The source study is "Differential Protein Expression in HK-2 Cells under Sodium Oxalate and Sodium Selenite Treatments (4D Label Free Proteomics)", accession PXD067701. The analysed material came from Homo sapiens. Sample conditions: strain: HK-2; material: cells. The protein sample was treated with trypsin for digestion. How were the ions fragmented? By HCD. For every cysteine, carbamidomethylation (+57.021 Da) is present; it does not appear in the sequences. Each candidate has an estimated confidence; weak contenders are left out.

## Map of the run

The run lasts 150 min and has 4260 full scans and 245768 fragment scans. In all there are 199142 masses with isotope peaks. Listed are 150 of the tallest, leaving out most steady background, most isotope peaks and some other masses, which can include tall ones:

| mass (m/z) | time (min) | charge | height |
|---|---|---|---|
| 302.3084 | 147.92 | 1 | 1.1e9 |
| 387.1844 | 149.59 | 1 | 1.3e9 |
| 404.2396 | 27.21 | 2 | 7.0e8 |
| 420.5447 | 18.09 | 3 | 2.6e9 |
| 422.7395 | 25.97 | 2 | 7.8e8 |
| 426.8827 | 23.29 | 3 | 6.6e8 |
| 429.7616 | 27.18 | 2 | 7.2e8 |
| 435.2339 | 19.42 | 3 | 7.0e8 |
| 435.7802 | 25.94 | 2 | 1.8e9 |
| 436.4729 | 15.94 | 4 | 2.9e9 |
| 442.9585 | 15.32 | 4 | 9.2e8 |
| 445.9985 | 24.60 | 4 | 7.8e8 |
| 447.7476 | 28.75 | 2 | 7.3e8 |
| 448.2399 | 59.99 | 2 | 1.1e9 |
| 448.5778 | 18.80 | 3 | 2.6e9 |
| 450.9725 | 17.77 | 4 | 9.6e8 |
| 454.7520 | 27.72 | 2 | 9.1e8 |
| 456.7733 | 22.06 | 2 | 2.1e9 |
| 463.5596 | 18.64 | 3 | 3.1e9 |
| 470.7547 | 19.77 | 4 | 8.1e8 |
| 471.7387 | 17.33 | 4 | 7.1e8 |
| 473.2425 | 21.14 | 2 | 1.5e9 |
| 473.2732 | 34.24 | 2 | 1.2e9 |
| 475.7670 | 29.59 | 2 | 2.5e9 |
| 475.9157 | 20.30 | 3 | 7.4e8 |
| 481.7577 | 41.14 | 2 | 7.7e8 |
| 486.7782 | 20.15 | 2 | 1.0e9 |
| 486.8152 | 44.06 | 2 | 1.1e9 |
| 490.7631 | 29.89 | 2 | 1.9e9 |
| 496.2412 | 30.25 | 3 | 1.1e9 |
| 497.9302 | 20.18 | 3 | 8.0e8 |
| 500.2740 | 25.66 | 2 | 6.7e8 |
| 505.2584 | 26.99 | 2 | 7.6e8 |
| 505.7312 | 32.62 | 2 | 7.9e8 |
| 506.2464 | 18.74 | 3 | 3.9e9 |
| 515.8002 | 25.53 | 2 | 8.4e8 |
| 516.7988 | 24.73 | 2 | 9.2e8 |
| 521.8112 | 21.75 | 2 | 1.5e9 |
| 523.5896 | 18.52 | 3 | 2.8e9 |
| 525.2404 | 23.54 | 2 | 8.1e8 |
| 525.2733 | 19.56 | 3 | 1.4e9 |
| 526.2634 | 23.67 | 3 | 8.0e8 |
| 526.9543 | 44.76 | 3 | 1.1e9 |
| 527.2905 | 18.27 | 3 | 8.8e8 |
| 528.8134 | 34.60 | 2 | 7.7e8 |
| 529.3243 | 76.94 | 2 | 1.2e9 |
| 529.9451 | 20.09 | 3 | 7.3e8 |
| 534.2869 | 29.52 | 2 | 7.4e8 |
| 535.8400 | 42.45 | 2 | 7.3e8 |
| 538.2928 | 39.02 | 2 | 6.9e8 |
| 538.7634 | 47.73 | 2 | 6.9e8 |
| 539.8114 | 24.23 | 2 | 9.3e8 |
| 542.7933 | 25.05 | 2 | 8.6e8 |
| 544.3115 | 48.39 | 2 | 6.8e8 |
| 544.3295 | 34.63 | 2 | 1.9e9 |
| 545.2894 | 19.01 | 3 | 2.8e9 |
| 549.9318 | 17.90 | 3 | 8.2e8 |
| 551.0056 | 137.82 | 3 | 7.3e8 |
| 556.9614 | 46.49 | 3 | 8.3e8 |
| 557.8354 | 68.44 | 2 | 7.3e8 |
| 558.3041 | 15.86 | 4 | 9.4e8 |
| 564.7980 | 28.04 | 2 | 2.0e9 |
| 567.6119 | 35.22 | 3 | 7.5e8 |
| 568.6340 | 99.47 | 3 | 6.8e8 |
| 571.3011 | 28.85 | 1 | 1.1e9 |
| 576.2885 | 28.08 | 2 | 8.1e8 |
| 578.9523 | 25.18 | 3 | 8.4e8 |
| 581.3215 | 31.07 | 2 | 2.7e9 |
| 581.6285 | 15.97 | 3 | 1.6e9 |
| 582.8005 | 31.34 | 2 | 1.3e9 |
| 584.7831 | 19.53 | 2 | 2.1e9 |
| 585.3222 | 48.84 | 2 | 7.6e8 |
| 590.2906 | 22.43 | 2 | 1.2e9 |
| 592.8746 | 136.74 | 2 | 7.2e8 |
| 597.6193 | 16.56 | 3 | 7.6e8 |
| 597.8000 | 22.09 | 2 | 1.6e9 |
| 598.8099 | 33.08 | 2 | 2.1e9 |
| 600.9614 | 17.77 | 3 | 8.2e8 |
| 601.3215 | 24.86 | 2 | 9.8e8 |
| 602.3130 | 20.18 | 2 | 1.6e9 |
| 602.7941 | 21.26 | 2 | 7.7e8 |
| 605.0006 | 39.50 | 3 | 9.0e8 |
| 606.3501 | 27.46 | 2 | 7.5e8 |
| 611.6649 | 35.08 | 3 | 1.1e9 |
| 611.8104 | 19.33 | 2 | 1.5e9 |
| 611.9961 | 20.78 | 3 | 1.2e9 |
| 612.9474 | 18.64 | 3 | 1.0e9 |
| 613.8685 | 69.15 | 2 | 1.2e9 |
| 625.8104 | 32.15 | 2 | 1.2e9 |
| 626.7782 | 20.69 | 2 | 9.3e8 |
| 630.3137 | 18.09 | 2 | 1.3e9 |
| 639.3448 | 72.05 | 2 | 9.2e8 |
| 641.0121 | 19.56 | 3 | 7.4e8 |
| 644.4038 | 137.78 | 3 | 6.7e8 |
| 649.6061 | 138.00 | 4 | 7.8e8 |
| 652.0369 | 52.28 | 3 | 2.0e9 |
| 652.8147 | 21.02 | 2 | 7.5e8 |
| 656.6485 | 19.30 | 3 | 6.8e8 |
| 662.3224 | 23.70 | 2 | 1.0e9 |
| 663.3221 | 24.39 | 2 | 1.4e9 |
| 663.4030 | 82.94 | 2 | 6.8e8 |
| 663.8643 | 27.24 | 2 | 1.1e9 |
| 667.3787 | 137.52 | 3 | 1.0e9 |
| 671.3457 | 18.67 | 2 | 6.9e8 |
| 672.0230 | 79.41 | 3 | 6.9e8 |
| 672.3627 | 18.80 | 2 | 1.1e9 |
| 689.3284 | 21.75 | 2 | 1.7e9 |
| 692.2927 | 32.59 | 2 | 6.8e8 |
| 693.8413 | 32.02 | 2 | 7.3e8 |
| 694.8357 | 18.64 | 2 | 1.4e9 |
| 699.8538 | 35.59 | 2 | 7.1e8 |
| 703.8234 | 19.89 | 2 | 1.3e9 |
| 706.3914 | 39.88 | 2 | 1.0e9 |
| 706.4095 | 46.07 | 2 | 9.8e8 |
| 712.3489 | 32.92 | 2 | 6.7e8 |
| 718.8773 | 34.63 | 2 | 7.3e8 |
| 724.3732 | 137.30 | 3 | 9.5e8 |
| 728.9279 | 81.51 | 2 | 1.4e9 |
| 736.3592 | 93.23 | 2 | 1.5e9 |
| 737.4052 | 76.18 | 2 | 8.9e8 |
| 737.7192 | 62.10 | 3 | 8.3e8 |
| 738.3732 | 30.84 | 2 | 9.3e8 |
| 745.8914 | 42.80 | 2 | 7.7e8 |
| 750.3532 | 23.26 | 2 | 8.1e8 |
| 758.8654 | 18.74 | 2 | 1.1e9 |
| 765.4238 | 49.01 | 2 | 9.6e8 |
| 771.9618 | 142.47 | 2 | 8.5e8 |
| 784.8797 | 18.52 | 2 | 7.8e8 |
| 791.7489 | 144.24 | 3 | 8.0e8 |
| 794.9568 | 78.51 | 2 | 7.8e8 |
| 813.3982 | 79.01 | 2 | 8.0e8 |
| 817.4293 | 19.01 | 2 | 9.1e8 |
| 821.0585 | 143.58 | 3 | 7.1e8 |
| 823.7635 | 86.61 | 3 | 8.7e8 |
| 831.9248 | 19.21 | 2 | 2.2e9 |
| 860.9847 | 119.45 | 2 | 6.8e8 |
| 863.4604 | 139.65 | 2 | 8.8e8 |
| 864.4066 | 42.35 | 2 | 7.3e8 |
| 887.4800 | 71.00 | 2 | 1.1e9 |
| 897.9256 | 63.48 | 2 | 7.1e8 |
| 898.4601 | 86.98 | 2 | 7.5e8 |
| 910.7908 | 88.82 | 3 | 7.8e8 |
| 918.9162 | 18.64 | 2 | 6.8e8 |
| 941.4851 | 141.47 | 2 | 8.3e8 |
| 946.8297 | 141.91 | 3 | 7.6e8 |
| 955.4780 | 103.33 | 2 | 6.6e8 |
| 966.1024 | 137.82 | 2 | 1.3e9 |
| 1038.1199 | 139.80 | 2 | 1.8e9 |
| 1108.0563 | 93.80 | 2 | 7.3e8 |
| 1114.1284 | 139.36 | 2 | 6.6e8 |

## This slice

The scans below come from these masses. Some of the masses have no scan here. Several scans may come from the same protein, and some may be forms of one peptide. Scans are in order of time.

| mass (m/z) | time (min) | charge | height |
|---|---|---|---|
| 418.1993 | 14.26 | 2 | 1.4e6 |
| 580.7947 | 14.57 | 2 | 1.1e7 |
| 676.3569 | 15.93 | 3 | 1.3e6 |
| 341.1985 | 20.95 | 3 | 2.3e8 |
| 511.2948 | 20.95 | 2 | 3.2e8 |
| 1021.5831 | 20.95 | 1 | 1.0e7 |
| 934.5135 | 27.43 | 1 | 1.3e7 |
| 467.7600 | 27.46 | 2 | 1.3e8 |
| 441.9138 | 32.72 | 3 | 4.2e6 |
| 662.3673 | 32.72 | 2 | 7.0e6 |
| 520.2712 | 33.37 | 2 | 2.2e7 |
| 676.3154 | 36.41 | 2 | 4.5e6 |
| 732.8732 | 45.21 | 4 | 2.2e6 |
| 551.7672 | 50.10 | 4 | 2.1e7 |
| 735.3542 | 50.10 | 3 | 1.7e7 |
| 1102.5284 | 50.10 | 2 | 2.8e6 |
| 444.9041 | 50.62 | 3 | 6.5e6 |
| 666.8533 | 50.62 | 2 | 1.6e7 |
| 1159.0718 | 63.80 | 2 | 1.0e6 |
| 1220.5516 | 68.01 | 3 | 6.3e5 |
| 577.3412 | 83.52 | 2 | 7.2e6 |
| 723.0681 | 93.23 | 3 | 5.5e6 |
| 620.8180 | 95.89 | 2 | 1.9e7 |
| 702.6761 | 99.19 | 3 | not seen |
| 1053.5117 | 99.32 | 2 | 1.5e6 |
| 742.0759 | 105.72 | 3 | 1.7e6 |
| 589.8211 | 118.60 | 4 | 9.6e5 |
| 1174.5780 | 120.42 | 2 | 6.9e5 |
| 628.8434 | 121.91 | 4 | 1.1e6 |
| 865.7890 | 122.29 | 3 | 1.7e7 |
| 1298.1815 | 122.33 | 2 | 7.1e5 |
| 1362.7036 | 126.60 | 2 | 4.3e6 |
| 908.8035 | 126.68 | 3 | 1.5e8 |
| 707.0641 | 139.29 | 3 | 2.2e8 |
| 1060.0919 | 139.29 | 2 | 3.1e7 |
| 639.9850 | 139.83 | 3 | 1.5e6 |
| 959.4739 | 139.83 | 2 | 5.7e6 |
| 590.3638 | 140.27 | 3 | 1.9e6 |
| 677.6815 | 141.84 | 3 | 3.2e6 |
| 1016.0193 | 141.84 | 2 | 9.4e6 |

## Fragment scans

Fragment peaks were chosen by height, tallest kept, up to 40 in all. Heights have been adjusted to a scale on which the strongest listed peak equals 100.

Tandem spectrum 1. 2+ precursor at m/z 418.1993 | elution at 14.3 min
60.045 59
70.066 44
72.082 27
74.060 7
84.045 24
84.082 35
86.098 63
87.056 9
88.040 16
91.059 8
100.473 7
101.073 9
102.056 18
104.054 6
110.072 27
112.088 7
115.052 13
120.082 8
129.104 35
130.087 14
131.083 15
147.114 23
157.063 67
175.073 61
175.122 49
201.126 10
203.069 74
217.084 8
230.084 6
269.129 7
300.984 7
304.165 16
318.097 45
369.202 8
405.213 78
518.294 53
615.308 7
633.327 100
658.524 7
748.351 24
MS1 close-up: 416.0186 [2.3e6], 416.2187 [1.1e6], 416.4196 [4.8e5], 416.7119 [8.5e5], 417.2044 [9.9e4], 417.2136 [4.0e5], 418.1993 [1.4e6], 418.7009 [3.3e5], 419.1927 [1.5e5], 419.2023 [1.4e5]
Top candidate: SDDLTER, almost certain, 99%
From: Prohibitin 1 (PHB1, P35232)
Peak identities: 175.122 (y(1)); 304.165 (y(2)); 405.213 (y(3)); 518.294 (y(4)); 633.327 (y(5)); 748.351 (y(6)); 203.069 (b(2)); 318.097 (b(3)); 60.045 (a(1)); 175.073 (a(2)); 74.060 (imm T); 84.045 (imm E-H2O); 86.098 (imm L/I); 88.040 (imm D); 102.056 (imm E); 112.088 (imm R-NH3)

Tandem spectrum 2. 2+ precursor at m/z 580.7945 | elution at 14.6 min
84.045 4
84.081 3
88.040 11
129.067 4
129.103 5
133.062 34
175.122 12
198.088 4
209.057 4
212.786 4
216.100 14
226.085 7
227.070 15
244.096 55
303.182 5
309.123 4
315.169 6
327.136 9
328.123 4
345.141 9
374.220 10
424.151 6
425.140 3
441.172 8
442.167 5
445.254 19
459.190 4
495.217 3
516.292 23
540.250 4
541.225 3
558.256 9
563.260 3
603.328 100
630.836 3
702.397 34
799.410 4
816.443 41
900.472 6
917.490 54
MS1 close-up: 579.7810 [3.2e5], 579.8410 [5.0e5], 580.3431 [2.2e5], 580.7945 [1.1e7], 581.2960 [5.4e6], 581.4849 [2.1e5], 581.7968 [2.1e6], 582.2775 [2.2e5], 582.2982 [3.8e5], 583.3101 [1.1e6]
Top candidate: DQTNVSAAAQR, almost certain, 99%
From: Heterogeneous nuclear ribonucleoprotein U (HNRNPU, Q00839)
Peak identities: 175.122 (y(1)); 303.182 (y(2)); 374.220 (y(3)); 445.254 (y(4)); 516.292 (y(5)); 603.328 (y(6)); 702.397 (y(7)); 816.443 (y(8)); 917.490 (y(9)); 244.096 (b(2)); 345.141 (b(3)); 459.190 (b(4)); 558.256 (b(5)); 799.410 (y(8)-NH3); 900.472 (y(9)-NH3); 226.085 (b(2)-H2O); 227.070 (b(2)-NH3); 327.136 (b(3)-H2O); 328.123 (b(3)-NH3); 441.172 (b(4)-H2O); 442.167 (b(4)-NH3); 540.250 (b(5)-H2O); 541.225 (b(5)-NH3); 88.040 (a(1)); 216.100 (a(2)); 315.169 (internal TNV); 84.045 (imm Q-NH3)

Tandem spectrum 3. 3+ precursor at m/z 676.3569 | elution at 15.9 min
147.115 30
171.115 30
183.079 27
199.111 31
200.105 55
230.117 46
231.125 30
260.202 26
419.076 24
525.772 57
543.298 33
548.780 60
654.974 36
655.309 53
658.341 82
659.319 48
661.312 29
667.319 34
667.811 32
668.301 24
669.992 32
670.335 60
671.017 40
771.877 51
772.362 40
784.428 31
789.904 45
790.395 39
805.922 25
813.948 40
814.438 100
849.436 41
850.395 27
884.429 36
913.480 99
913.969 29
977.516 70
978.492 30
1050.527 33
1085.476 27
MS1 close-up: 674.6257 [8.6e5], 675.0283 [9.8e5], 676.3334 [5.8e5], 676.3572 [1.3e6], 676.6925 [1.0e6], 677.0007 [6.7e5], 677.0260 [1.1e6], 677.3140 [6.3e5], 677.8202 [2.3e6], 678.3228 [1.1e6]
Top candidate: RTYEEGLKHEANNPQLK, highly likely, 90%
From: Stress-induced-phosphoprotein 1 (STIP1, P31948)
Peak identities: 147.115 (y(1)); 260.202 (y(2)); 784.428 (y(7)); 913.480 (y(8)); 1050.527 (y(9)); 525.772 (y(9)²⁺); 977.516 (b(8)); 771.877 (b(13)²⁺); 884.429 (b(15)²⁺); 548.780 (b(9)-H2O²⁺); 670.335 (precursor-H2O³⁺)

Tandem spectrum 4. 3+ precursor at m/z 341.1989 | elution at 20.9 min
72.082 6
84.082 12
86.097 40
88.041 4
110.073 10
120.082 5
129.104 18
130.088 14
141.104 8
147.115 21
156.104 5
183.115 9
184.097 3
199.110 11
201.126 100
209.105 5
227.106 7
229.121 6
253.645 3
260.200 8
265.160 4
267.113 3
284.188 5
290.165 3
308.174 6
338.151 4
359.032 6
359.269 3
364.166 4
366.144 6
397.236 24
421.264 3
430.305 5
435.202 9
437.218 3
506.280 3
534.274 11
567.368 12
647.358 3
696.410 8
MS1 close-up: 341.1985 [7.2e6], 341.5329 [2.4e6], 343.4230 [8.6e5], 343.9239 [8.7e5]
Top candidate: DLPEHAVLK, almost certain, 99%
From: Heterogeneous nuclear ribonucleoprotein U (HNRNPU, Q00839)
Peak identities: 147.115 (y(1)); 260.200 (y(2)); 359.269 (y(3)); 430.305 (y(4)); 567.368 (y(5)); 284.188 (y(5)²⁺); 696.410 (y(6)); 397.236 (y(7)²⁺); 265.160 (y(7)³⁺); 229.121 (b(2)); 129.104 (y(1)-H2O); 130.088 (y(1)-NH3); 88.041 (a(1)); 201.126 (a(2)); 199.110 (internal PE-CO); 209.105 (internal HA); 227.106 (internal PE); 267.113 (internal EH); 308.174 (internal HAV); 338.151 (internal EHA); 364.166 (internal PEH); 435.202 (internal PEHA); 437.218 (internal EHAV); 534.274 (internal PEHAV); 647.358 (internal PEHAVL); 72.082 (imm V); 84.082 (imm K-NH3); 86.097 (imm L/I); 110.073 (imm H)

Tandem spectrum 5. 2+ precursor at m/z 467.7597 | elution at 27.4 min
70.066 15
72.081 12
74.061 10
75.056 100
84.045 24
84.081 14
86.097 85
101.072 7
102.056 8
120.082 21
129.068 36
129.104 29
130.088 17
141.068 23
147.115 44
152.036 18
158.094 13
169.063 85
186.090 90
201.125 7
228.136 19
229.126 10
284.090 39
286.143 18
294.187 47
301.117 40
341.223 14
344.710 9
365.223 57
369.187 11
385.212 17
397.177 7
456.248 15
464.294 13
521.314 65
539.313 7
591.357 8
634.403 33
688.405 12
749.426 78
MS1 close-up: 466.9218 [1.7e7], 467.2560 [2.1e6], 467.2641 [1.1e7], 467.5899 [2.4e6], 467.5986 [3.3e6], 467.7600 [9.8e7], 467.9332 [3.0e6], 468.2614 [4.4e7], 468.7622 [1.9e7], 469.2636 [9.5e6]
Top candidate: GQDLGVAFK, almost certain, 99%
From: Heterogeneous nuclear ribonucleoprotein U (HNRNPU, Q00839)
Peak identities: 147.115 (y(1)); 294.187 (y(2)); 365.223 (y(3)); 464.294 (y(4)); 521.314 (y(5)); 634.403 (y(6)); 749.426 (y(7)); 186.090 (b(2)); 301.117 (b(3)); 129.104 (y(1)-H2O); 130.088 (y(1)-NH3); 169.063 (b(2)-NH3); 284.090 (b(3)-NH3); 397.177 (b(4)-NH3); 158.094 (a(2)); 228.136 (internal GVA); 286.143 (internal DLG); 341.223 (internal LGVA); 385.212 (internal DLGV); 72.081 (imm V); 84.045 (imm Q-NH3); 84.081 (imm K-NH3); 86.097 (imm L/I); 101.072 (imm Q); 120.082 (imm F)

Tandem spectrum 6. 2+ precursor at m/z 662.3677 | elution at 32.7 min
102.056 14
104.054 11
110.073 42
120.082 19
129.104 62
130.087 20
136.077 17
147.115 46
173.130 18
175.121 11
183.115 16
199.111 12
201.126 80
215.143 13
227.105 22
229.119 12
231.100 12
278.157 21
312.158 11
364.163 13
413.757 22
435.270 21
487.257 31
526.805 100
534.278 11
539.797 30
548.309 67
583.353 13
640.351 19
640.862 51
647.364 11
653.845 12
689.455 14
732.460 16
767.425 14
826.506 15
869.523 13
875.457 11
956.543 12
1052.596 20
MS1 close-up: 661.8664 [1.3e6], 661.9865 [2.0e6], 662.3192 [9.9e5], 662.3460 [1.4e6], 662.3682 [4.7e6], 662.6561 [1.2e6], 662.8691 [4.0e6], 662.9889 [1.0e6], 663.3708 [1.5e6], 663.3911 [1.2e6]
Top candidate: not identified

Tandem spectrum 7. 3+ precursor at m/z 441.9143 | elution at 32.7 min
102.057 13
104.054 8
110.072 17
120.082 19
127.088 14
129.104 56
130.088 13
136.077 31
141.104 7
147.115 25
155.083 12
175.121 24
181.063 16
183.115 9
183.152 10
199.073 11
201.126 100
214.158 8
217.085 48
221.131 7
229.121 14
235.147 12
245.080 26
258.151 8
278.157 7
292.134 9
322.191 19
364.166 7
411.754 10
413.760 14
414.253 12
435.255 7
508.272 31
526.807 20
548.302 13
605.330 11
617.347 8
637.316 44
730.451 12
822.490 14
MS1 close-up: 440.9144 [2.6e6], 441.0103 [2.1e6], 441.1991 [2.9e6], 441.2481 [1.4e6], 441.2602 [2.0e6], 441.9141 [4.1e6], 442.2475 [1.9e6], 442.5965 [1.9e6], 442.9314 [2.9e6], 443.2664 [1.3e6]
Top candidate: DLPEHAVLK(+43.01)MK, less likely, 35% or something else, more likely than not, 65%
From: Heterogeneous nuclear ribonucleoprotein U (HNRNPU, Q00839), if the peptide is right
Peak identities: 147.115 (y(1)); 278.157 (y(2)); 229.121 (b(2)); 129.104 (y(1)-H2O); 130.088 (y(1)-NH3); 201.126 (a(2)); 364.166 (internal PEH); 102.057 (imm E); 104.054 (imm M); 110.072 (imm H)

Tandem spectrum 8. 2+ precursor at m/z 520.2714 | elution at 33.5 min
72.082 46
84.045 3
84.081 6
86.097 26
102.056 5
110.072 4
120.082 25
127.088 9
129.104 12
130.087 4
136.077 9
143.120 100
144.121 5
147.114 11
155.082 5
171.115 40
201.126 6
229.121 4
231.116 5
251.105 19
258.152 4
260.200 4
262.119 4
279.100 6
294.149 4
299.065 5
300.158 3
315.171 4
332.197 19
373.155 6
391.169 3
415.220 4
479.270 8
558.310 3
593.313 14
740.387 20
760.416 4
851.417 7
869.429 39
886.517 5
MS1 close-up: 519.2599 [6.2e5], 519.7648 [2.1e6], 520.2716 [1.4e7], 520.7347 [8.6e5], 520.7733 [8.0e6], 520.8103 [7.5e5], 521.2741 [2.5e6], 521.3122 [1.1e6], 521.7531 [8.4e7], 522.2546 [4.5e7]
Top candidate: AVEFNFGQK, almost certain, 99%
From: Heterogeneous nuclear ribonucleoprotein U (HNRNPU, Q00839)
Peak identities: 147.114 (y(1)); 332.197 (y(3)); 479.270 (y(4)); 593.313 (y(5)); 740.387 (y(6)); 869.429 (y(7)); 171.115 (b(2)); 300.158 (b(3)); 129.104 (y(1)-H2O); 130.087 (y(1)-NH3); 258.152 (y(2)-NH3); 315.171 (y(3)-NH3); 851.417 (y(7)-H2O); 143.120 (a(2)); 201.126 (internal VE-CO); 229.121 (internal VE); 373.155 (internal EFN-H2O); 391.169 (internal EFN); 72.082 (imm V); 84.045 (imm E-H2O); 84.081 (imm K-NH3); 102.056 (imm E); 120.082 (imm F); 144.121 (a(2) 13C)

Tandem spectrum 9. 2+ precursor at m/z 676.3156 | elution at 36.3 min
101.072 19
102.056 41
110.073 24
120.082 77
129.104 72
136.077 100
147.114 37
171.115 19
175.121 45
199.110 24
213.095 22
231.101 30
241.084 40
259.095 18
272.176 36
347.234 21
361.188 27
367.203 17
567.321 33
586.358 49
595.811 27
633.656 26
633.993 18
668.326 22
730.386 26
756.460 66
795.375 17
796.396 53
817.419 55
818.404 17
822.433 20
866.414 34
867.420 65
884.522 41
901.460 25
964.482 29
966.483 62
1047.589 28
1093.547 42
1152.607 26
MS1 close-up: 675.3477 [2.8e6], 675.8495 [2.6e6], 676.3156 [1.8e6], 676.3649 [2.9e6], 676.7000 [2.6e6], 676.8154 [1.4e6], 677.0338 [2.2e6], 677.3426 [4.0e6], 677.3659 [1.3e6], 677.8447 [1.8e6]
Top candidate: EEEFSYGYSLK, almost certain, 99%
From: Heterogeneous nuclear ribonucleoprotein U (HNRNPU, Q00839)
Peak identities: 147.114 (y(1)); 347.234 (y(3)); 567.321 (y(5)); 730.386 (y(6)); 817.419 (y(7)); 964.482 (y(8)); 259.095 (b(2)); 129.104 (y(1)-H2O); 241.084 (b(2)-H2O); 102.056 (a(1)); 231.101 (a(2)); 120.082 (imm F); 136.077 (imm Y)

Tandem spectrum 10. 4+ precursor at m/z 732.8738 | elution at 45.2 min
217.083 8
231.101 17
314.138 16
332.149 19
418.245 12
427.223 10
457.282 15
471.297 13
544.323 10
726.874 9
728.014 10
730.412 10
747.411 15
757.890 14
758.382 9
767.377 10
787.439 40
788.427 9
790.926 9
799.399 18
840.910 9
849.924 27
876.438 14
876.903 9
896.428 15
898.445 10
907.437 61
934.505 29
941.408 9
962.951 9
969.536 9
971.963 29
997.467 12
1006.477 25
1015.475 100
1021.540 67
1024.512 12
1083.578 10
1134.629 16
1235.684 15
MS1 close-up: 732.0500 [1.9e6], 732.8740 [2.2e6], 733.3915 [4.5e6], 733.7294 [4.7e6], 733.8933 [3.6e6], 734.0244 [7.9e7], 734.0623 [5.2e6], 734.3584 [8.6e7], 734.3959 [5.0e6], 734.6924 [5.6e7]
Top candidate: LAATEQYHQVLCPGPSQDDPLHPLNK, about even, 60% or something else, about even, 40%
From: Protein-lysine N-trimethyltransferase SMYD5 (SMYD5, Q6GMV2), if the peptide is right
Peak identities: 471.297 (y(4)); 757.890 (y(14)²⁺); 896.428 (b(8)-H2O)

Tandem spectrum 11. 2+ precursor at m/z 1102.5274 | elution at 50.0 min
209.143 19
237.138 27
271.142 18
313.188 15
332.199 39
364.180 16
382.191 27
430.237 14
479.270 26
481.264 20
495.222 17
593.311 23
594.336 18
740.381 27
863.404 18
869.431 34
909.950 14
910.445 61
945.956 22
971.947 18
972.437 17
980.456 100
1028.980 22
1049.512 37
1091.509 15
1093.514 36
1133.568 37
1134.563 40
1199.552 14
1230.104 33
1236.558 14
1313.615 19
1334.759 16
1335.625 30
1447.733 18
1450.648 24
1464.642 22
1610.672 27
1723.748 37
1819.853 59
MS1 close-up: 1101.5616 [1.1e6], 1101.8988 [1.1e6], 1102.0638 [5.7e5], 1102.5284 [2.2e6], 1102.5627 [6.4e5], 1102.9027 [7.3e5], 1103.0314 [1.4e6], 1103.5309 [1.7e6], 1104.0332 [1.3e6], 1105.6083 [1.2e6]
Against scan 8, the neutral mass is about 1164.51 Da heavier. Recurring here: scan 8's y(3), y(4), y(5), y(6) and y(7). Shifted by that mass: that scan's b(2) to 1335.625 (b(11) here), b(3) to 1464.642 (b(12) here).
Top candidate: FPHVLCHNCAVEFNFGQK, almost certain, 99%
From: Heterogeneous nuclear ribonucleoprotein U (HNRNPU, Q00839)
Peak identities: 332.199 (y(3)); 479.270 (y(4)); 593.311 (y(5)); 740.381 (y(6)); 869.431 (y(7)); 1199.552 (y(10)); 1313.615 (y(11)); 1450.648 (y(12)); 1610.672 (y(13)); 1723.748 (y(14)); 980.456 (y(16)²⁺); 1028.980 (y(17)²⁺); 382.191 (b(3)); 481.264 (b(4)); 594.336 (b(5)); 1236.558 (b(10)); 1335.625 (b(11)); 1464.642 (b(12)); 863.404 (b(14)²⁺); 971.947 (y(16)-NH3²⁺); 364.180 (b(3)-H2O); 1093.514 (precursor-H2O²⁺); 209.143 (internal HV-CO); 237.138 (internal HV)

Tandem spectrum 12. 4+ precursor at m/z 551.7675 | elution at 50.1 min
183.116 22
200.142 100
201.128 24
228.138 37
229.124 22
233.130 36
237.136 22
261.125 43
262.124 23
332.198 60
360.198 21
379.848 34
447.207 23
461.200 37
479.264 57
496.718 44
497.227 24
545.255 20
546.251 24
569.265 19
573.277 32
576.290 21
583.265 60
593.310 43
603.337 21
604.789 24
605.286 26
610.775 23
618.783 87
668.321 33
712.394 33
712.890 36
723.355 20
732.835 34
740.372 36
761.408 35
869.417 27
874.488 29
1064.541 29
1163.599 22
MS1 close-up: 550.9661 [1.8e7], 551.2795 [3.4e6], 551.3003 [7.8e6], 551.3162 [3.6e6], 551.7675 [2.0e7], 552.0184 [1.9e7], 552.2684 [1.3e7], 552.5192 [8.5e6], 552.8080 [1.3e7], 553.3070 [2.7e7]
The same neutral mass as scan 11, in a different charge state and at about the same time. Shared peaks include scan 11's y(3), y(4), y(5), y(6) and y(7).
Top candidate: FPHVLCHNCAVEFNFGQK, highly likely, 90%
From: Heterogeneous nuclear ribonucleoprotein U (HNRNPU, Q00839)
Peak identities: 332.198 (y(3)); 479.264 (y(4)); 593.310 (y(5)); 740.372 (y(6)); 869.417 (y(7)); 583.265 (b(9)²⁺); 618.783 (b(10)²⁺); 668.321 (b(11)²⁺); 732.835 (b(12)²⁺); 576.290 (y(5)-NH3); 723.355 (y(6)-NH3); 447.207 (internal NFGQ)

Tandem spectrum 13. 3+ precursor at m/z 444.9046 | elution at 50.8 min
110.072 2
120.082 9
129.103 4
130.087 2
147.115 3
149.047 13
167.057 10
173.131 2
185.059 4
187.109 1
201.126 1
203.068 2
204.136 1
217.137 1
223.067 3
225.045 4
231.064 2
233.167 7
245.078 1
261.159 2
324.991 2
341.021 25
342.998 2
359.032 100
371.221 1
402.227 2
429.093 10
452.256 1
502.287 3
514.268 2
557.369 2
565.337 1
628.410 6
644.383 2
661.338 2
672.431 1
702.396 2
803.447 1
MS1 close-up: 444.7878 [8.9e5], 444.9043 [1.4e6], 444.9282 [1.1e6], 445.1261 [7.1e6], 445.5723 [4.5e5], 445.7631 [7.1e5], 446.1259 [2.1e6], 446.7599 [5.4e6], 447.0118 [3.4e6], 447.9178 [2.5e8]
Top candidate: DDVSLTHLTFGK, highly likely, 90%
From: Prohibitin 1 (PHB1, P35232)
Peak identities: 147.115 (y(1)); 204.136 (y(2)); 452.256 (y(4)); 565.337 (y(5)); 702.396 (y(6)); 803.447 (y(7)); 402.227 (y(7)²⁺); 502.287 (y(9)²⁺); 231.064 (b(2)); 129.103 (y(1)-H2O); 130.087 (y(1)-NH3); 187.109 (y(2)-NH3); 203.068 (a(2)); 110.072 (imm H); 120.082 (imm F)

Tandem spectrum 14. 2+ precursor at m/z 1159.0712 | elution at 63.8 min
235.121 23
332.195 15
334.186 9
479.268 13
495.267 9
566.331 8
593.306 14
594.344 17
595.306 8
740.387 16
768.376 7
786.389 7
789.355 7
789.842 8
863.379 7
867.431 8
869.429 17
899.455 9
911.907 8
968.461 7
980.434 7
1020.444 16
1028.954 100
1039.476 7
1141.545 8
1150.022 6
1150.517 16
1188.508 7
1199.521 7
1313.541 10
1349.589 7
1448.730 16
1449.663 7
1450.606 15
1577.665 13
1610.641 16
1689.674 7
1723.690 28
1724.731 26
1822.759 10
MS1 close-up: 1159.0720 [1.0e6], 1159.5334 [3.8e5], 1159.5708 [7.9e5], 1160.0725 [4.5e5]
Compared with scan 12, this peptide measures about 113.09 Da heavier. The peaks in common include scan 12's y(3), y(4), y(5), y(6) and y(7).
Top candidate: LFPHVLCHNCAVEFNFGQK, highly likely, 90%
From: Heterogeneous nuclear ribonucleoprotein U (HNRNPU, Q00839)
Peak identities: 332.195 (y(3)); 479.268 (y(4)); 593.306 (y(5)); 740.387 (y(6)); 869.429 (y(7)); 911.907 (y(15)²⁺); 980.434 (y(16)²⁺); 495.267 (b(4)); 594.344 (b(5)); 1448.730 (b(12)); 1020.444 (y(17)-NH3²⁺)

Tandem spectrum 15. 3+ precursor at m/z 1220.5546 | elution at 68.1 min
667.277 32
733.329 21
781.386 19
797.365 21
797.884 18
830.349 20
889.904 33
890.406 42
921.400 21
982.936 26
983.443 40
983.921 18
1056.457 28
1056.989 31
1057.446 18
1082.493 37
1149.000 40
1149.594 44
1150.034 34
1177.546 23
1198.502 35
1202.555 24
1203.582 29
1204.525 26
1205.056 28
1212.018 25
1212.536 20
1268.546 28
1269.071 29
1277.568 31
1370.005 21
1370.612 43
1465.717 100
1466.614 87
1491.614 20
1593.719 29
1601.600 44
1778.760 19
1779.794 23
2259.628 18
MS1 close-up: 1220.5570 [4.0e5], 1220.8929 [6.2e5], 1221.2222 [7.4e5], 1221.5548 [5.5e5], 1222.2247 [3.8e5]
Top candidate: NQSQGYNQWQQGQFWGQKPWSQ(+0.98)HYHQGYY, about even, 40% or NQSQGYNQWQQGQFWGQ(+0.98)KPWSQHYHQGYY, about even, 40% or something else, less likely, 20%
The fragments leave the site open.
From: Heterogeneous nuclear ribonucleoprotein U (HNRNPU, Q00839)
Peak identities for the first candidate: 667.277 (y(5)); 830.349 (y(6)); 1466.614 (y(11)); 1779.794 (y(14)); 890.406 (y(14)²⁺); 983.443 (y(15)²⁺); 1056.989 (y(16)²⁺); 1277.568 (y(20)²⁺); 1370.612 (y(21)²⁺); 1204.525 (y(19)-H2O²⁺); 1269.071 (y(20)-NH3²⁺)

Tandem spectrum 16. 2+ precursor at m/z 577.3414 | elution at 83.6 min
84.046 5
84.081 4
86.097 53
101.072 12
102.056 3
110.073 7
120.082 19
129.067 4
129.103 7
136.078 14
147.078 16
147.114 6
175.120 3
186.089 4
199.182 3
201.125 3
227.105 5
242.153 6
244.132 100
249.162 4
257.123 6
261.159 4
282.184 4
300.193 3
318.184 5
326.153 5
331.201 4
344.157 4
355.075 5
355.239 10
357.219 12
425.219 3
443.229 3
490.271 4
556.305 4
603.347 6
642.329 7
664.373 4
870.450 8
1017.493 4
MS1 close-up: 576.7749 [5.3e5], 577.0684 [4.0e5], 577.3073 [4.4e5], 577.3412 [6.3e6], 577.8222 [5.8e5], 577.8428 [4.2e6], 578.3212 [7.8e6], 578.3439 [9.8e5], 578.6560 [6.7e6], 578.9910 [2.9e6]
Top candidate: AGQSVLLQLPQ, almost certain, 99%
From: Prohibitin 1 (PHB1, P35232)
Peak identities: 147.078 (y(1)); 244.132 (y(2)); 357.219 (y(3)); 129.067 (b(2)); 257.123 (b(3)); 344.157 (b(4)); 443.229 (b(5)); 556.305 (b(6)); 227.105 (y(2)-NH3); 326.153 (b(4)-H2O); 425.219 (b(5)-H2O); 101.072 (a(2)); 186.089 (internal GQ); 242.153 (internal LQ); 282.184 (internal SVL-H2O); 300.193 (internal SVL); 355.239 (internal LLQ); 84.046 (imm Q-NH3); 86.097 (imm L/I)

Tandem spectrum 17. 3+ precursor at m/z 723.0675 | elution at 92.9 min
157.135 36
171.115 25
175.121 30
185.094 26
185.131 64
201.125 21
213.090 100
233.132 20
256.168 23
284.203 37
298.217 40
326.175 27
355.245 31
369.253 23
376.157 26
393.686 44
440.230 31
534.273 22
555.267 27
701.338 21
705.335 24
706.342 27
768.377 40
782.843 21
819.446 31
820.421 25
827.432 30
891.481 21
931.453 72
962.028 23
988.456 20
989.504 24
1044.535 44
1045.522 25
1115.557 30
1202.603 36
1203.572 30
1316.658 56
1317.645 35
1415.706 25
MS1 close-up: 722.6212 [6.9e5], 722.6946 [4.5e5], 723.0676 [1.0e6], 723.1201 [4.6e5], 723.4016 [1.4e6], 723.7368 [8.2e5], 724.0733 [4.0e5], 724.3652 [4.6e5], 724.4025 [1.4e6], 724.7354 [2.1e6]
Top candidate: LALAVAGGVVNSALYNVDAGHR, almost certain, 99%
From: Prohibitin 1 (PHB1, P35232)
Peak identities: 175.121 (y(1)); 440.230 (y(4)); 555.267 (y(5)); 768.377 (y(7)); 931.453 (y(8)); 1044.535 (y(9)); 1115.557 (y(10)); 1202.603 (y(11)); 1316.658 (y(12)); 1415.706 (y(13)); 185.131 (b(2)); 298.217 (b(3)); 369.253 (b(4)); 157.135 (a(2)); 171.115 (internal AV); 256.168 (internal ALA)

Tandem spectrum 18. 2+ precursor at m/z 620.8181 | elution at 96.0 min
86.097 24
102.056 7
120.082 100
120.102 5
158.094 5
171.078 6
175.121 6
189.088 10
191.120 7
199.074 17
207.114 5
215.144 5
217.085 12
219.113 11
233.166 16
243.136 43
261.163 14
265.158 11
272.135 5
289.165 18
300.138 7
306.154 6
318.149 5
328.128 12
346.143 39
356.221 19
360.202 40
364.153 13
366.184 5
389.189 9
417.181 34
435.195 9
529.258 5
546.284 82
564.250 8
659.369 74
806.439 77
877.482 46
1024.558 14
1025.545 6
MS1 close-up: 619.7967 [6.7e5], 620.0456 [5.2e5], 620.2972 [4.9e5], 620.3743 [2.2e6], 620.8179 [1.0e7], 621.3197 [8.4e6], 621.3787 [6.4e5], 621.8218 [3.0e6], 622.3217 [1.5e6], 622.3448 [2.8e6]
Top candidate: ESFAFLWAGGR, almost certain, 99%
From: Heterogeneous nuclear ribonucleoprotein U (HNRNPU, Q00839)
Peak identities: 175.121 (y(1)); 289.165 (y(3)); 360.202 (y(4)); 546.284 (y(5)); 659.369 (y(6)); 806.439 (y(7)); 877.482 (y(8)); 1024.558 (y(9)); 217.085 (b(2)); 364.153 (b(3)); 435.195 (b(4)); 158.094 (y(1)-NH3); 272.135 (y(3)-NH3); 529.258 (y(5)-NH3); 199.074 (b(2)-H2O); 346.143 (b(3)-H2O); 417.181 (b(4)-H2O); 564.250 (b(5)-H2O); 102.056 (a(1)); 189.088 (a(2)); 191.120 (internal FA-CO); 219.113 (internal FA); 233.166 (internal FL-CO); 261.163 (internal FL); 366.184 (internal FAF); 86.097 (imm L/I); 120.082 (imm F)

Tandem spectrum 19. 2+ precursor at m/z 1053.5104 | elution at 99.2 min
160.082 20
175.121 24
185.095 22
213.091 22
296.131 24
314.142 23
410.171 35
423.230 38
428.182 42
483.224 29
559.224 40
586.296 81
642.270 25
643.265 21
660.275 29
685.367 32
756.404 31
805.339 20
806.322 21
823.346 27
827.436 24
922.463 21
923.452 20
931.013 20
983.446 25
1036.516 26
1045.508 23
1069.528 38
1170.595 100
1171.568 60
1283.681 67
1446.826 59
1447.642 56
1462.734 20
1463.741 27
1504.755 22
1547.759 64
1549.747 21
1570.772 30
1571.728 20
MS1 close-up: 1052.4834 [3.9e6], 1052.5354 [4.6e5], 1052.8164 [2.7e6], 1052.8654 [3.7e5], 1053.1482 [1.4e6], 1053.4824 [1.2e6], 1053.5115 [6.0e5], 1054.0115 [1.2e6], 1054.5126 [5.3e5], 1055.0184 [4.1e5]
Top candidate: DPTNMTYITNQAAVYFEK, almost certain, 99%
From: Stress-induced-phosphoprotein 1 (STIP1, P31948)
Peak identities: 423.230 (y(3)); 586.296 (y(4)); 685.367 (y(5)); 756.404 (y(6)); 827.436 (y(7)); 1069.528 (y(9)); 1170.595 (y(10)); 1283.681 (y(11)); 213.091 (b(2)); 314.142 (b(3)); 428.182 (b(4)); 559.224 (b(5)); 660.275 (b(6)); 823.346 (b(7)); 296.131 (b(3)-H2O); 410.171 (b(4)-H2O); 642.270 (b(6)-H2O); 805.339 (b(7)-H2O); 806.322 (b(7)-NH3); 185.095 (a(2))

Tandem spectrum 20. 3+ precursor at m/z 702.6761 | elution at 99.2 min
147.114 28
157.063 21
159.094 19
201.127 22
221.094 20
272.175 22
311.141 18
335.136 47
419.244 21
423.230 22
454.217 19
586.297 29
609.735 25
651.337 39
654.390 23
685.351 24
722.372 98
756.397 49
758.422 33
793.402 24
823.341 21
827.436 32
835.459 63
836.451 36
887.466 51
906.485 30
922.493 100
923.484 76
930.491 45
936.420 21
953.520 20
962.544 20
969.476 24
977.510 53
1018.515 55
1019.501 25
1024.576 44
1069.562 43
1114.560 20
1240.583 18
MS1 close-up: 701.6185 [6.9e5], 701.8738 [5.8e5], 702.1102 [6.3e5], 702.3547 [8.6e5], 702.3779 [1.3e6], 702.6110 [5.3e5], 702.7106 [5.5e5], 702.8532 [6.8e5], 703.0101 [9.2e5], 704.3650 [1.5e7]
Same neutral mass as scan 19, in a different charge state and at about the same time. The peaks in common include that scan's b(7), y(3), y(4), y(5), y(6) and y(7).
Top candidate: DPTNMTYITNQAAVYFEK, highly likely, 90%
From: Stress-induced-phosphoprotein 1 (STIP1, P31948)
Peak identities: 147.114 (y(1)); 423.230 (y(3)); 586.297 (y(4)); 685.351 (y(5)); 756.397 (y(6)); 827.436 (y(7)); 823.341 (b(7)); 936.420 (b(8))

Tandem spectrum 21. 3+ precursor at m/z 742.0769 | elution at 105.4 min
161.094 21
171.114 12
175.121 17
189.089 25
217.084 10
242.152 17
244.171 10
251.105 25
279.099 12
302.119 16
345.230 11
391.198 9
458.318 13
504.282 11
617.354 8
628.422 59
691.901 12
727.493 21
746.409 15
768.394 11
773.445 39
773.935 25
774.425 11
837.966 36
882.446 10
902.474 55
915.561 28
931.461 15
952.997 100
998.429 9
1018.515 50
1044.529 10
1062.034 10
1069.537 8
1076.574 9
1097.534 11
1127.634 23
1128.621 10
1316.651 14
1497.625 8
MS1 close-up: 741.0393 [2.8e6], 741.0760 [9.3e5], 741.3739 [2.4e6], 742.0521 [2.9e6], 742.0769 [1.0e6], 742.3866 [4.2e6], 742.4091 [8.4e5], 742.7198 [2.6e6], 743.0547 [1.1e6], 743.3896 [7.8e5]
Against scan 17, this peptide measures about 57.03 Da heavier. Recurring here: scan 17's y(1), y(9) and y(12). Moved by the same mass: scan 17's b(2) to 242.152 (b(3) here).
Top candidate: GLALAVAGGVVNSALYNVDAGHR, about even, 60% or something else, about even, 40%
From: Prohibitin 1 (PHB1, P35232), if the peptide is right
Peak identities: 175.121 (y(1)); 1044.529 (y(9)); 1316.651 (y(12)); 171.114 (b(2)); 242.152 (b(3))

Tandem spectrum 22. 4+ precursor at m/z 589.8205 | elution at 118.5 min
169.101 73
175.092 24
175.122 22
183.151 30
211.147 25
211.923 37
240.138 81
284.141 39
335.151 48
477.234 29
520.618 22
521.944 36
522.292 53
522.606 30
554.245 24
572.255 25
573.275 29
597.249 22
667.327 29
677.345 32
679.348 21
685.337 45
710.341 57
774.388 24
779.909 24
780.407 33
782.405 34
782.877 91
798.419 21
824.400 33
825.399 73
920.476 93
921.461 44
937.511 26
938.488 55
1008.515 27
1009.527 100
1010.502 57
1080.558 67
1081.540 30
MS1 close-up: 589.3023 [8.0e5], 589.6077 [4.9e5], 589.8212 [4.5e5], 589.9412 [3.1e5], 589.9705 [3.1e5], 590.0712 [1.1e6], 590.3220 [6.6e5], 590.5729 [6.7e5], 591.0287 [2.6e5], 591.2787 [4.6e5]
Top candidate: EGTHFLIPWVQKPIIFDCR, almost certain, 99%
From: Prohibitin 1 (PHB1, P35232)
Peak identities: 175.122 (y(1)); 335.151 (y(2)); 597.249 (y(4)); 710.341 (y(5)); 920.476 (y(7)); 779.909 (y(12)²⁺); 572.255 (b(5)); 685.337 (b(6)); 798.419 (b(7)); 1081.540 (b(9)); 554.245 (b(5)-H2O); 667.327 (b(6)-H2O); 780.407 (b(7)-H2O)

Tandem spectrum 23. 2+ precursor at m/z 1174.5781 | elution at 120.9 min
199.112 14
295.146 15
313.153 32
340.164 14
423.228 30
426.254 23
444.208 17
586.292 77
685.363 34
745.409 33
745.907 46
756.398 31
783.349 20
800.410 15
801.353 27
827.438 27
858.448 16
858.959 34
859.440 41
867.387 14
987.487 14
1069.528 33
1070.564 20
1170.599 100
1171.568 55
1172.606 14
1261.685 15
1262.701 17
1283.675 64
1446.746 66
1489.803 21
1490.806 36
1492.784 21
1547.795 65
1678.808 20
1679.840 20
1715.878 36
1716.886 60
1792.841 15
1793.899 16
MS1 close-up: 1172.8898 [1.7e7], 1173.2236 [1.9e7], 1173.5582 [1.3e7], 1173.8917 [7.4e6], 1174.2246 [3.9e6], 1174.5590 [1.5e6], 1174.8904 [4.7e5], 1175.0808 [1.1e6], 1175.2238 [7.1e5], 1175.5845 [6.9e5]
Relative to scan 20, this peptide measures about 242.14 Da heavier. Shared peaks include that scan's y(3), y(4), y(5), y(6) and y(7).
Top candidate: ELDPTNMTYITNQAAVYFEK, almost certain, 99%
From: Stress-induced-phosphoprotein 1 (STIP1, P31948)
Peak identities: 423.228 (y(3)); 586.292 (y(4)); 685.363 (y(5)); 756.398 (y(6)); 827.438 (y(7)); 1069.528 (y(9)); 1170.599 (y(10)); 1283.675 (y(11)); 1446.746 (y(12)); 1547.795 (y(13)); 1678.808 (y(14)); 1792.841 (y(15)); 801.353 (b(7)); 987.487 (y(17)-NH3²⁺); 783.349 (b(7)-H2O); 313.153 (internal PTN)

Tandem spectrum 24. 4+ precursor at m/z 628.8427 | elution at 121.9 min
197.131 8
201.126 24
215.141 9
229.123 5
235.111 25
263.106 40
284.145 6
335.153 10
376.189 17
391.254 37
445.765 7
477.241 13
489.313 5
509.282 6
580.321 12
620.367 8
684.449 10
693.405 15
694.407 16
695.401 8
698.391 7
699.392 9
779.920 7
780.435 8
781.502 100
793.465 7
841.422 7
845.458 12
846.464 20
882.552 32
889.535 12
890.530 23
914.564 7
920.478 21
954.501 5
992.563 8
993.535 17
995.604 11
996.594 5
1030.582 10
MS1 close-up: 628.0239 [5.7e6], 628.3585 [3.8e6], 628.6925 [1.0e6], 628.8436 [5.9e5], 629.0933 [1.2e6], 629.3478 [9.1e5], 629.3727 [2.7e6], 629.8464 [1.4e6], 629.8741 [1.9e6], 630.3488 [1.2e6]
Top candidate: VGEGTHFLIPWVQKPIIFDCR, about even, 45% or something else, about even, 55%
From: Prohibitin 1 (PHB1, P35232), if the peptide is right
Peak identities: 335.153 (y(2)); 920.478 (y(7)); 779.920 (y(12)²⁺); 841.422 (b(8)); 954.501 (b(9)); 845.458 (b(15)²⁺)

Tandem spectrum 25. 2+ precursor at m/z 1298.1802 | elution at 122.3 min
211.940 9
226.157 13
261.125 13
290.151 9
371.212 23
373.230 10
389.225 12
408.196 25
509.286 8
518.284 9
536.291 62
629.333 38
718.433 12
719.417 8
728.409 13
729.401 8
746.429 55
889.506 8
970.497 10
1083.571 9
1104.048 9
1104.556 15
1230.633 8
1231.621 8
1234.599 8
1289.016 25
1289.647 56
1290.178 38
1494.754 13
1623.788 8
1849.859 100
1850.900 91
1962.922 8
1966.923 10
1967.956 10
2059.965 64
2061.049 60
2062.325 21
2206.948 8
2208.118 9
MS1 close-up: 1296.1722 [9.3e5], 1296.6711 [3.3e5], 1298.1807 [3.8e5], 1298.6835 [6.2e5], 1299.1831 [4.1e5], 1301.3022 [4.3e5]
Top candidate: KPYFPIPEEYTFIQNVPLEDR, almost certain, 98%
From: Heterogeneous nuclear ribonucleoprotein U (HNRNPU, Q00839)
Peak identities: 290.151 (y(2)); 629.333 (y(5)); 970.497 (y(8)); 1083.571 (y(9)); 1230.633 (y(10)); 1494.754 (y(12)); 1623.788 (y(13)); 1104.048 (y(18)²⁺); 226.157 (b(2)); 389.225 (b(3)); 536.291 (b(4)); 746.429 (b(6)); 371.212 (b(3)-H2O); 518.284 (b(4)-H2O); 728.409 (b(6)-H2O); 729.401 (b(6)-NH3); 1850.900 (b(15)-NH3); 718.433 (a(6)); 1289.647 (precursor-NH3²⁺); 261.125 (internal PY); 408.196 (internal PYF); 1104.556 (y(18)²⁺ 13C)

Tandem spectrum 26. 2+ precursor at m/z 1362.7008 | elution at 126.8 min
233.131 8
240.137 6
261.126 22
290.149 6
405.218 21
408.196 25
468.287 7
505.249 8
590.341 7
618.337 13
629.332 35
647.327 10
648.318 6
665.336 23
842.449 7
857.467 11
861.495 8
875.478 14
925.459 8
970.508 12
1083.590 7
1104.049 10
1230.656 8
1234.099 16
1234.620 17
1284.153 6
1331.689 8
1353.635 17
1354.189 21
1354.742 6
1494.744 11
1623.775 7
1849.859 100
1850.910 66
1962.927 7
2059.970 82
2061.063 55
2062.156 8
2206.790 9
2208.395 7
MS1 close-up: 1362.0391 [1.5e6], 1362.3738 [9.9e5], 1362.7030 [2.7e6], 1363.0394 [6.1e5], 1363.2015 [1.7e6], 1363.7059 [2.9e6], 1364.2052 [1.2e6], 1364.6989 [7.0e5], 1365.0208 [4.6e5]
Compared with scan 25, this peptide measures about 129.04 Da heavier. Recurring here: that scan's y(2), y(5), y(8), y(9), y(10) and y(18)²⁺. Shifted by that mass: scan 25's b(4) to 665.336 (b(5) here), b(6) to 875.478 (b(7) here).
Top candidate: EKPYFPIPEEYTFIQNVPLEDR, almost certain, 99%
From: Heterogeneous nuclear ribonucleoprotein U (HNRNPU, Q00839)
Peak identities: 290.149 (y(2)); 629.332 (y(5)); 842.449 (y(7)); 970.508 (y(8)); 1083.590 (y(9)); 1230.656 (y(10)); 1331.689 (y(11)); 925.459 (y(15)²⁺); 1104.049 (y(18)²⁺); 1234.099 (y(20)²⁺); 665.336 (b(5)); 875.478 (b(7)); 1494.744 (b(12)); 240.137 (b(2)-H2O); 647.327 (b(5)-H2O); 648.318 (b(5)-NH3); 857.467 (b(7)-H2O); 1623.775 (b(13)-H2O); 1354.189 (precursor-NH3²⁺); 408.196 (internal PYF); 505.249 (internal PYFP); 618.337 (internal PYFPI)

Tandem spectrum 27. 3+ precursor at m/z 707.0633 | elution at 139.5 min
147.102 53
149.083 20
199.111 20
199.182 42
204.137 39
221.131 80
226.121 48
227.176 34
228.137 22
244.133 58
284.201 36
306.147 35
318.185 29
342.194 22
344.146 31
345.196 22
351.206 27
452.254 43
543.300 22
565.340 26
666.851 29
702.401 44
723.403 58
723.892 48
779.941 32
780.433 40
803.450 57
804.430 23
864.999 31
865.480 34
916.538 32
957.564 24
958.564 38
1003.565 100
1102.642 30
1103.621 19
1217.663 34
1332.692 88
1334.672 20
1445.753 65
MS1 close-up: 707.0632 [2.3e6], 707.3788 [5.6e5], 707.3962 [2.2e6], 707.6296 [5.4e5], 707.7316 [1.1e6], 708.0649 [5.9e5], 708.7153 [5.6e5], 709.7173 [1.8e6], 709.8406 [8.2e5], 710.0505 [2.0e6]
Relative to scan 13, the neutral mass is about 786.48 Da heavier. Recurring here: scan 13's y(2), y(4), y(5), y(6) and y(7).
Top candidate: AATFGLILDDVSLTHLTFGK, almost certain, 99%
From: Prohibitin 1 (PHB1, P35232)
Peak identities: 204.137 (y(2)); 351.206 (y(3)); 452.254 (y(4)); 565.340 (y(5)); 702.401 (y(6)); 803.450 (y(7)); 916.538 (y(8)); 1003.565 (y(9)); 1102.642 (y(10)); 1217.663 (y(11)); 1332.692 (y(12)); 666.851 (y(12)²⁺); 723.403 (y(13)²⁺); 779.941 (y(14)²⁺); 864.999 (y(16)²⁺); 244.133 (b(3)); 226.121 (b(3)-H2O); 543.300 (b(6)-H2O); 199.182 (internal LI-CO); 227.176 (internal LI); 284.201 (internal GLI); 306.147 (internal TFG); 318.185 (internal FGL)

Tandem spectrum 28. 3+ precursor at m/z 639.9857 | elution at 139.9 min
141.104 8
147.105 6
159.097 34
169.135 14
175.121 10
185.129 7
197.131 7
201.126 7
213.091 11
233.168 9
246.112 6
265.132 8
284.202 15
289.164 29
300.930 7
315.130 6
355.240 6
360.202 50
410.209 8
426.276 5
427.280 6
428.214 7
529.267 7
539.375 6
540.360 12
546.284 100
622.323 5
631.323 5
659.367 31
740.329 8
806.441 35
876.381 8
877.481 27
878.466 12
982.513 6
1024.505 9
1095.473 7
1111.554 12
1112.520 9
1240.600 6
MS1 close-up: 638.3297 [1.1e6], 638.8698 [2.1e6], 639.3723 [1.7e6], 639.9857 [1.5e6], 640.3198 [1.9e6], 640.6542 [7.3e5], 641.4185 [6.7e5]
Relative to scan 18, the neutral mass is about 677.31 Da heavier. Shared peaks include that scan's y(1), y(3), y(4), y(5), y(6), y(7) and y(8). Moved by the same mass: scan 18's b(4) to 1112.520 (b(11) here).
Top candidate: SASSLTMESFAFLWAGGR, almost certain, 99%
From: Heterogeneous nuclear ribonucleoprotein U (HNRNPU, Q00839)
Peak identities: 175.121 (y(1)); 289.164 (y(3)); 360.202 (y(4)); 546.284 (y(5)); 659.367 (y(6)); 806.441 (y(7)); 877.481 (y(8)); 246.112 (b(3)); 1112.520 (b(11)); 265.132 (y(5)-NH3²⁺); 315.130 (b(4)-H2O); 428.214 (b(5)-H2O); 529.267 (b(6)-H2O); 876.381 (b(9)-H2O); 201.126 (internal SL)

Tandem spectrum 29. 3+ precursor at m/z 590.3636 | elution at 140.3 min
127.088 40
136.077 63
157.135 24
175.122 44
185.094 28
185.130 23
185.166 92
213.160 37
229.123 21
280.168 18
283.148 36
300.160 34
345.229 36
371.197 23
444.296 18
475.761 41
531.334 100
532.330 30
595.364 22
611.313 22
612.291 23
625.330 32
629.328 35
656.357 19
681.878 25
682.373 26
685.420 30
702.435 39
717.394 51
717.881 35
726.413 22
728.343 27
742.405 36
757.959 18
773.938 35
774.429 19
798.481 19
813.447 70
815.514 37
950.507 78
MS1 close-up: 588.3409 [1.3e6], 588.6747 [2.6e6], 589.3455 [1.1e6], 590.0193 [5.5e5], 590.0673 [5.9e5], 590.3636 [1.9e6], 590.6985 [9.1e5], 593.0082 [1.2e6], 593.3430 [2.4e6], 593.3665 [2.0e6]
Top candidate: VLPSITTEILK(+43.01)SVVAR, about even, 40% or something else, about even, 60%
From: Prohibitin 1 (PHB1, P35232), if the peptide is right
Peak identities: 175.122 (y(1)); 345.229 (y(3)); 444.296 (y(4)); 531.334 (y(5)); 702.435 (y(6)); 815.514 (y(7)); 213.160 (b(2)); 685.420 (y(6)-NH3); 798.481 (y(7)-NH3); 185.166 (a(2))

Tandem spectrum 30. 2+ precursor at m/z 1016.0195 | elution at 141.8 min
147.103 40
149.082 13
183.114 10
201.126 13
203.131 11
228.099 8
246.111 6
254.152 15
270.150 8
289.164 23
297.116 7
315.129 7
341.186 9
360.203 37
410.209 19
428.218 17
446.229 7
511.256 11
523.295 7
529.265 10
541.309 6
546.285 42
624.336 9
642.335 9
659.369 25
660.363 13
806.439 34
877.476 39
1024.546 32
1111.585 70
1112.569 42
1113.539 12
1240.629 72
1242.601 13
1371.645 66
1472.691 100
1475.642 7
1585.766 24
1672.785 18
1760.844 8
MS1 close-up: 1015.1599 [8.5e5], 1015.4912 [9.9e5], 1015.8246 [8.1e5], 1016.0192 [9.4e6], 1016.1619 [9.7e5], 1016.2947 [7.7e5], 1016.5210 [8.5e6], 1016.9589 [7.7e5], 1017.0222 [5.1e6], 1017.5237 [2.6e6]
Compared with scan 28, the neutral mass is about 113.09 Da heavier. The peaks in common include scan 28's y(3), y(4), y(5), y(6), y(7) and y(8).
Top candidate: LSASSLTMESFAFLWAGGR, almost certain, 99%
From: Heterogeneous nuclear ribonucleoprotein U (HNRNPU, Q00839)
Peak identities: 289.164 (y(3)); 360.203 (y(4)); 546.285 (y(5)); 659.369 (y(6)); 806.439 (y(7)); 877.476 (y(8)); 1024.546 (y(9)); 1111.585 (y(10)); 1240.629 (y(11)); 201.126 (b(2)); 446.229 (b(5)); 660.363 (b(7)); 642.335 (y(6)-NH3); 183.114 (b(2)-H2O); 254.152 (b(3)-H2O); 341.186 (b(4)-H2O); 428.218 (b(5)-H2O); 541.309 (b(6)-H2O); 228.099 (internal SAS-H2O); 246.111 (internal SAS)

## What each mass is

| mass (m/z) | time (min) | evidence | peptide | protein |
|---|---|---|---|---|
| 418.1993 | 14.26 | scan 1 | SDDLTER | PHB1 |
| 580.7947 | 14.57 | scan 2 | DQTNVSAAAQR | HNRNPU |
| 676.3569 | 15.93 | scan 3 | RTYEEGLKHEANNPQLK | STIP1 |
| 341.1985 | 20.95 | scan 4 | DLPEHAVLK | HNRNPU |
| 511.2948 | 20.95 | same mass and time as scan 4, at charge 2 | DLPEHAVLK | HNRNPU |
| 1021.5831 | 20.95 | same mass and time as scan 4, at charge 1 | DLPEHAVLK | HNRNPU |
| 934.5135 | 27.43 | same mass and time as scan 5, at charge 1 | GQDLGVAFK | HNRNPU |
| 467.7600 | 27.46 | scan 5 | GQDLGVAFK | HNRNPU |
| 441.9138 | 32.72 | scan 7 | DLPEHAVLK(+43.01)MK (only a guess) | HNRNPU, if the peptide is right |
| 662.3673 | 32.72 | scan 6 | unknown | - |
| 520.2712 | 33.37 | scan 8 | AVEFNFGQK | HNRNPU |
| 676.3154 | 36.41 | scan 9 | EEEFSYGYSLK | HNRNPU |
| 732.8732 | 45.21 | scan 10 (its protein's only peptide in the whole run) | LAATEQYHQVLCPGPSQDDPLHPLNK (uncertain) | SMYD5, if the peptide is right (rests on one peptide) |
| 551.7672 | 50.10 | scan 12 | FPHVLCHNCAVEFNFGQK | HNRNPU |
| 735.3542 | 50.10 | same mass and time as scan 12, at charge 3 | FPHVLCHNCAVEFNFGQK | HNRNPU |
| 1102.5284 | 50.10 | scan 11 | FPHVLCHNCAVEFNFGQK | HNRNPU |
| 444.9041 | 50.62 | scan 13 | DDVSLTHLTFGK | PHB1 |
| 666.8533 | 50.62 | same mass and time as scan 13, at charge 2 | DDVSLTHLTFGK | PHB1 |
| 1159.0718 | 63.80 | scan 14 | LFPHVLCHNCAVEFNFGQK | HNRNPU |
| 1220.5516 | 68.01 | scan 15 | NQSQGYNQWQQGQFWGQKPWSQ(+0.98)HYHQGYY (site uncertain) | HNRNPU |
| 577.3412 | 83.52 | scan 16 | AGQSVLLQLPQ | PHB1 |
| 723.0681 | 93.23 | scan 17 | LALAVAGGVVNSALYNVDAGHR | PHB1 |
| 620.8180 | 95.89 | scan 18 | ESFAFLWAGGR | HNRNPU |
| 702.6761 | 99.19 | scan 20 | DPTNMTYITNQAAVYFEK | STIP1 |
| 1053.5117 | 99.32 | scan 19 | DPTNMTYITNQAAVYFEK | STIP1 |
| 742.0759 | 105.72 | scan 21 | GLALAVAGGVVNSALYNVDAGHR (uncertain) | PHB1, if the peptide is right |
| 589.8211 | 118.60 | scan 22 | EGTHFLIPWVQKPIIFDCR | PHB1 |
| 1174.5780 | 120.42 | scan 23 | ELDPTNMTYITNQAAVYFEK | STIP1 |
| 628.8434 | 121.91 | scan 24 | VGEGTHFLIPWVQKPIIFDCR (only a guess) | PHB1, if the peptide is right |
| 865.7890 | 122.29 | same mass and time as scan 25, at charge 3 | KPYFPIPEEYTFIQNVPLEDR | HNRNPU |
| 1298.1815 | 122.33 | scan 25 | KPYFPIPEEYTFIQNVPLEDR | HNRNPU |
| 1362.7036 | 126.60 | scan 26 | EKPYFPIPEEYTFIQNVPLEDR | HNRNPU |
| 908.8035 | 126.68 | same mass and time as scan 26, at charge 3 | EKPYFPIPEEYTFIQNVPLEDR | HNRNPU |
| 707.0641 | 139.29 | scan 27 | AATFGLILDDVSLTHLTFGK | PHB1 |
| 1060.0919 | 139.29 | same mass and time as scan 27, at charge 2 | AATFGLILDDVSLTHLTFGK | PHB1 |
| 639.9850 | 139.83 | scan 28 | SASSLTMESFAFLWAGGR | HNRNPU |
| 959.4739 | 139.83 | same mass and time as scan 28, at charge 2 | SASSLTMESFAFLWAGGR | HNRNPU |
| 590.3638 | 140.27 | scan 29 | VLPSITTEILK(+43.01)SVVAR (only a guess) | PHB1, if the peptide is right |
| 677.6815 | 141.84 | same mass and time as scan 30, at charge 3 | LSASSLTMESFAFLWAGGR | HNRNPU |
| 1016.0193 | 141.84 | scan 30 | LSASSLTMESFAFLWAGGR | HNRNPU |

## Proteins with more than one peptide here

- Scans 1, 13, 16, 17, 22 and 27: 6 peptides of Prohibitin 1 (PHB1, P35232). These scans cover residues 14-35, 52-70, 151-177 and 262-272 of its 272 residues. Scans 21, 24 and 29 may belong here too.
- Scans 2, 4, 5, 8, 9, 11, 12, 14, 15, 18, 25, 26, 28 and 30: 13 peptides of Heterogeneous nuclear ribonucleoprotein U (HNRNPU, Q00839). These scans cover residues 306-324, 374-384, 425-433, 444-484, 580-590, 627-635 and 797-825 of its 825 residues. Scan 7 may belong here too.
- Scans 3, 19, 20 and 23: 3 peptides of Stress-induced-phosphoprotein 1 (STIP1, P31948). These scans cover residues 93-109 and 253-272 of its 543 residues.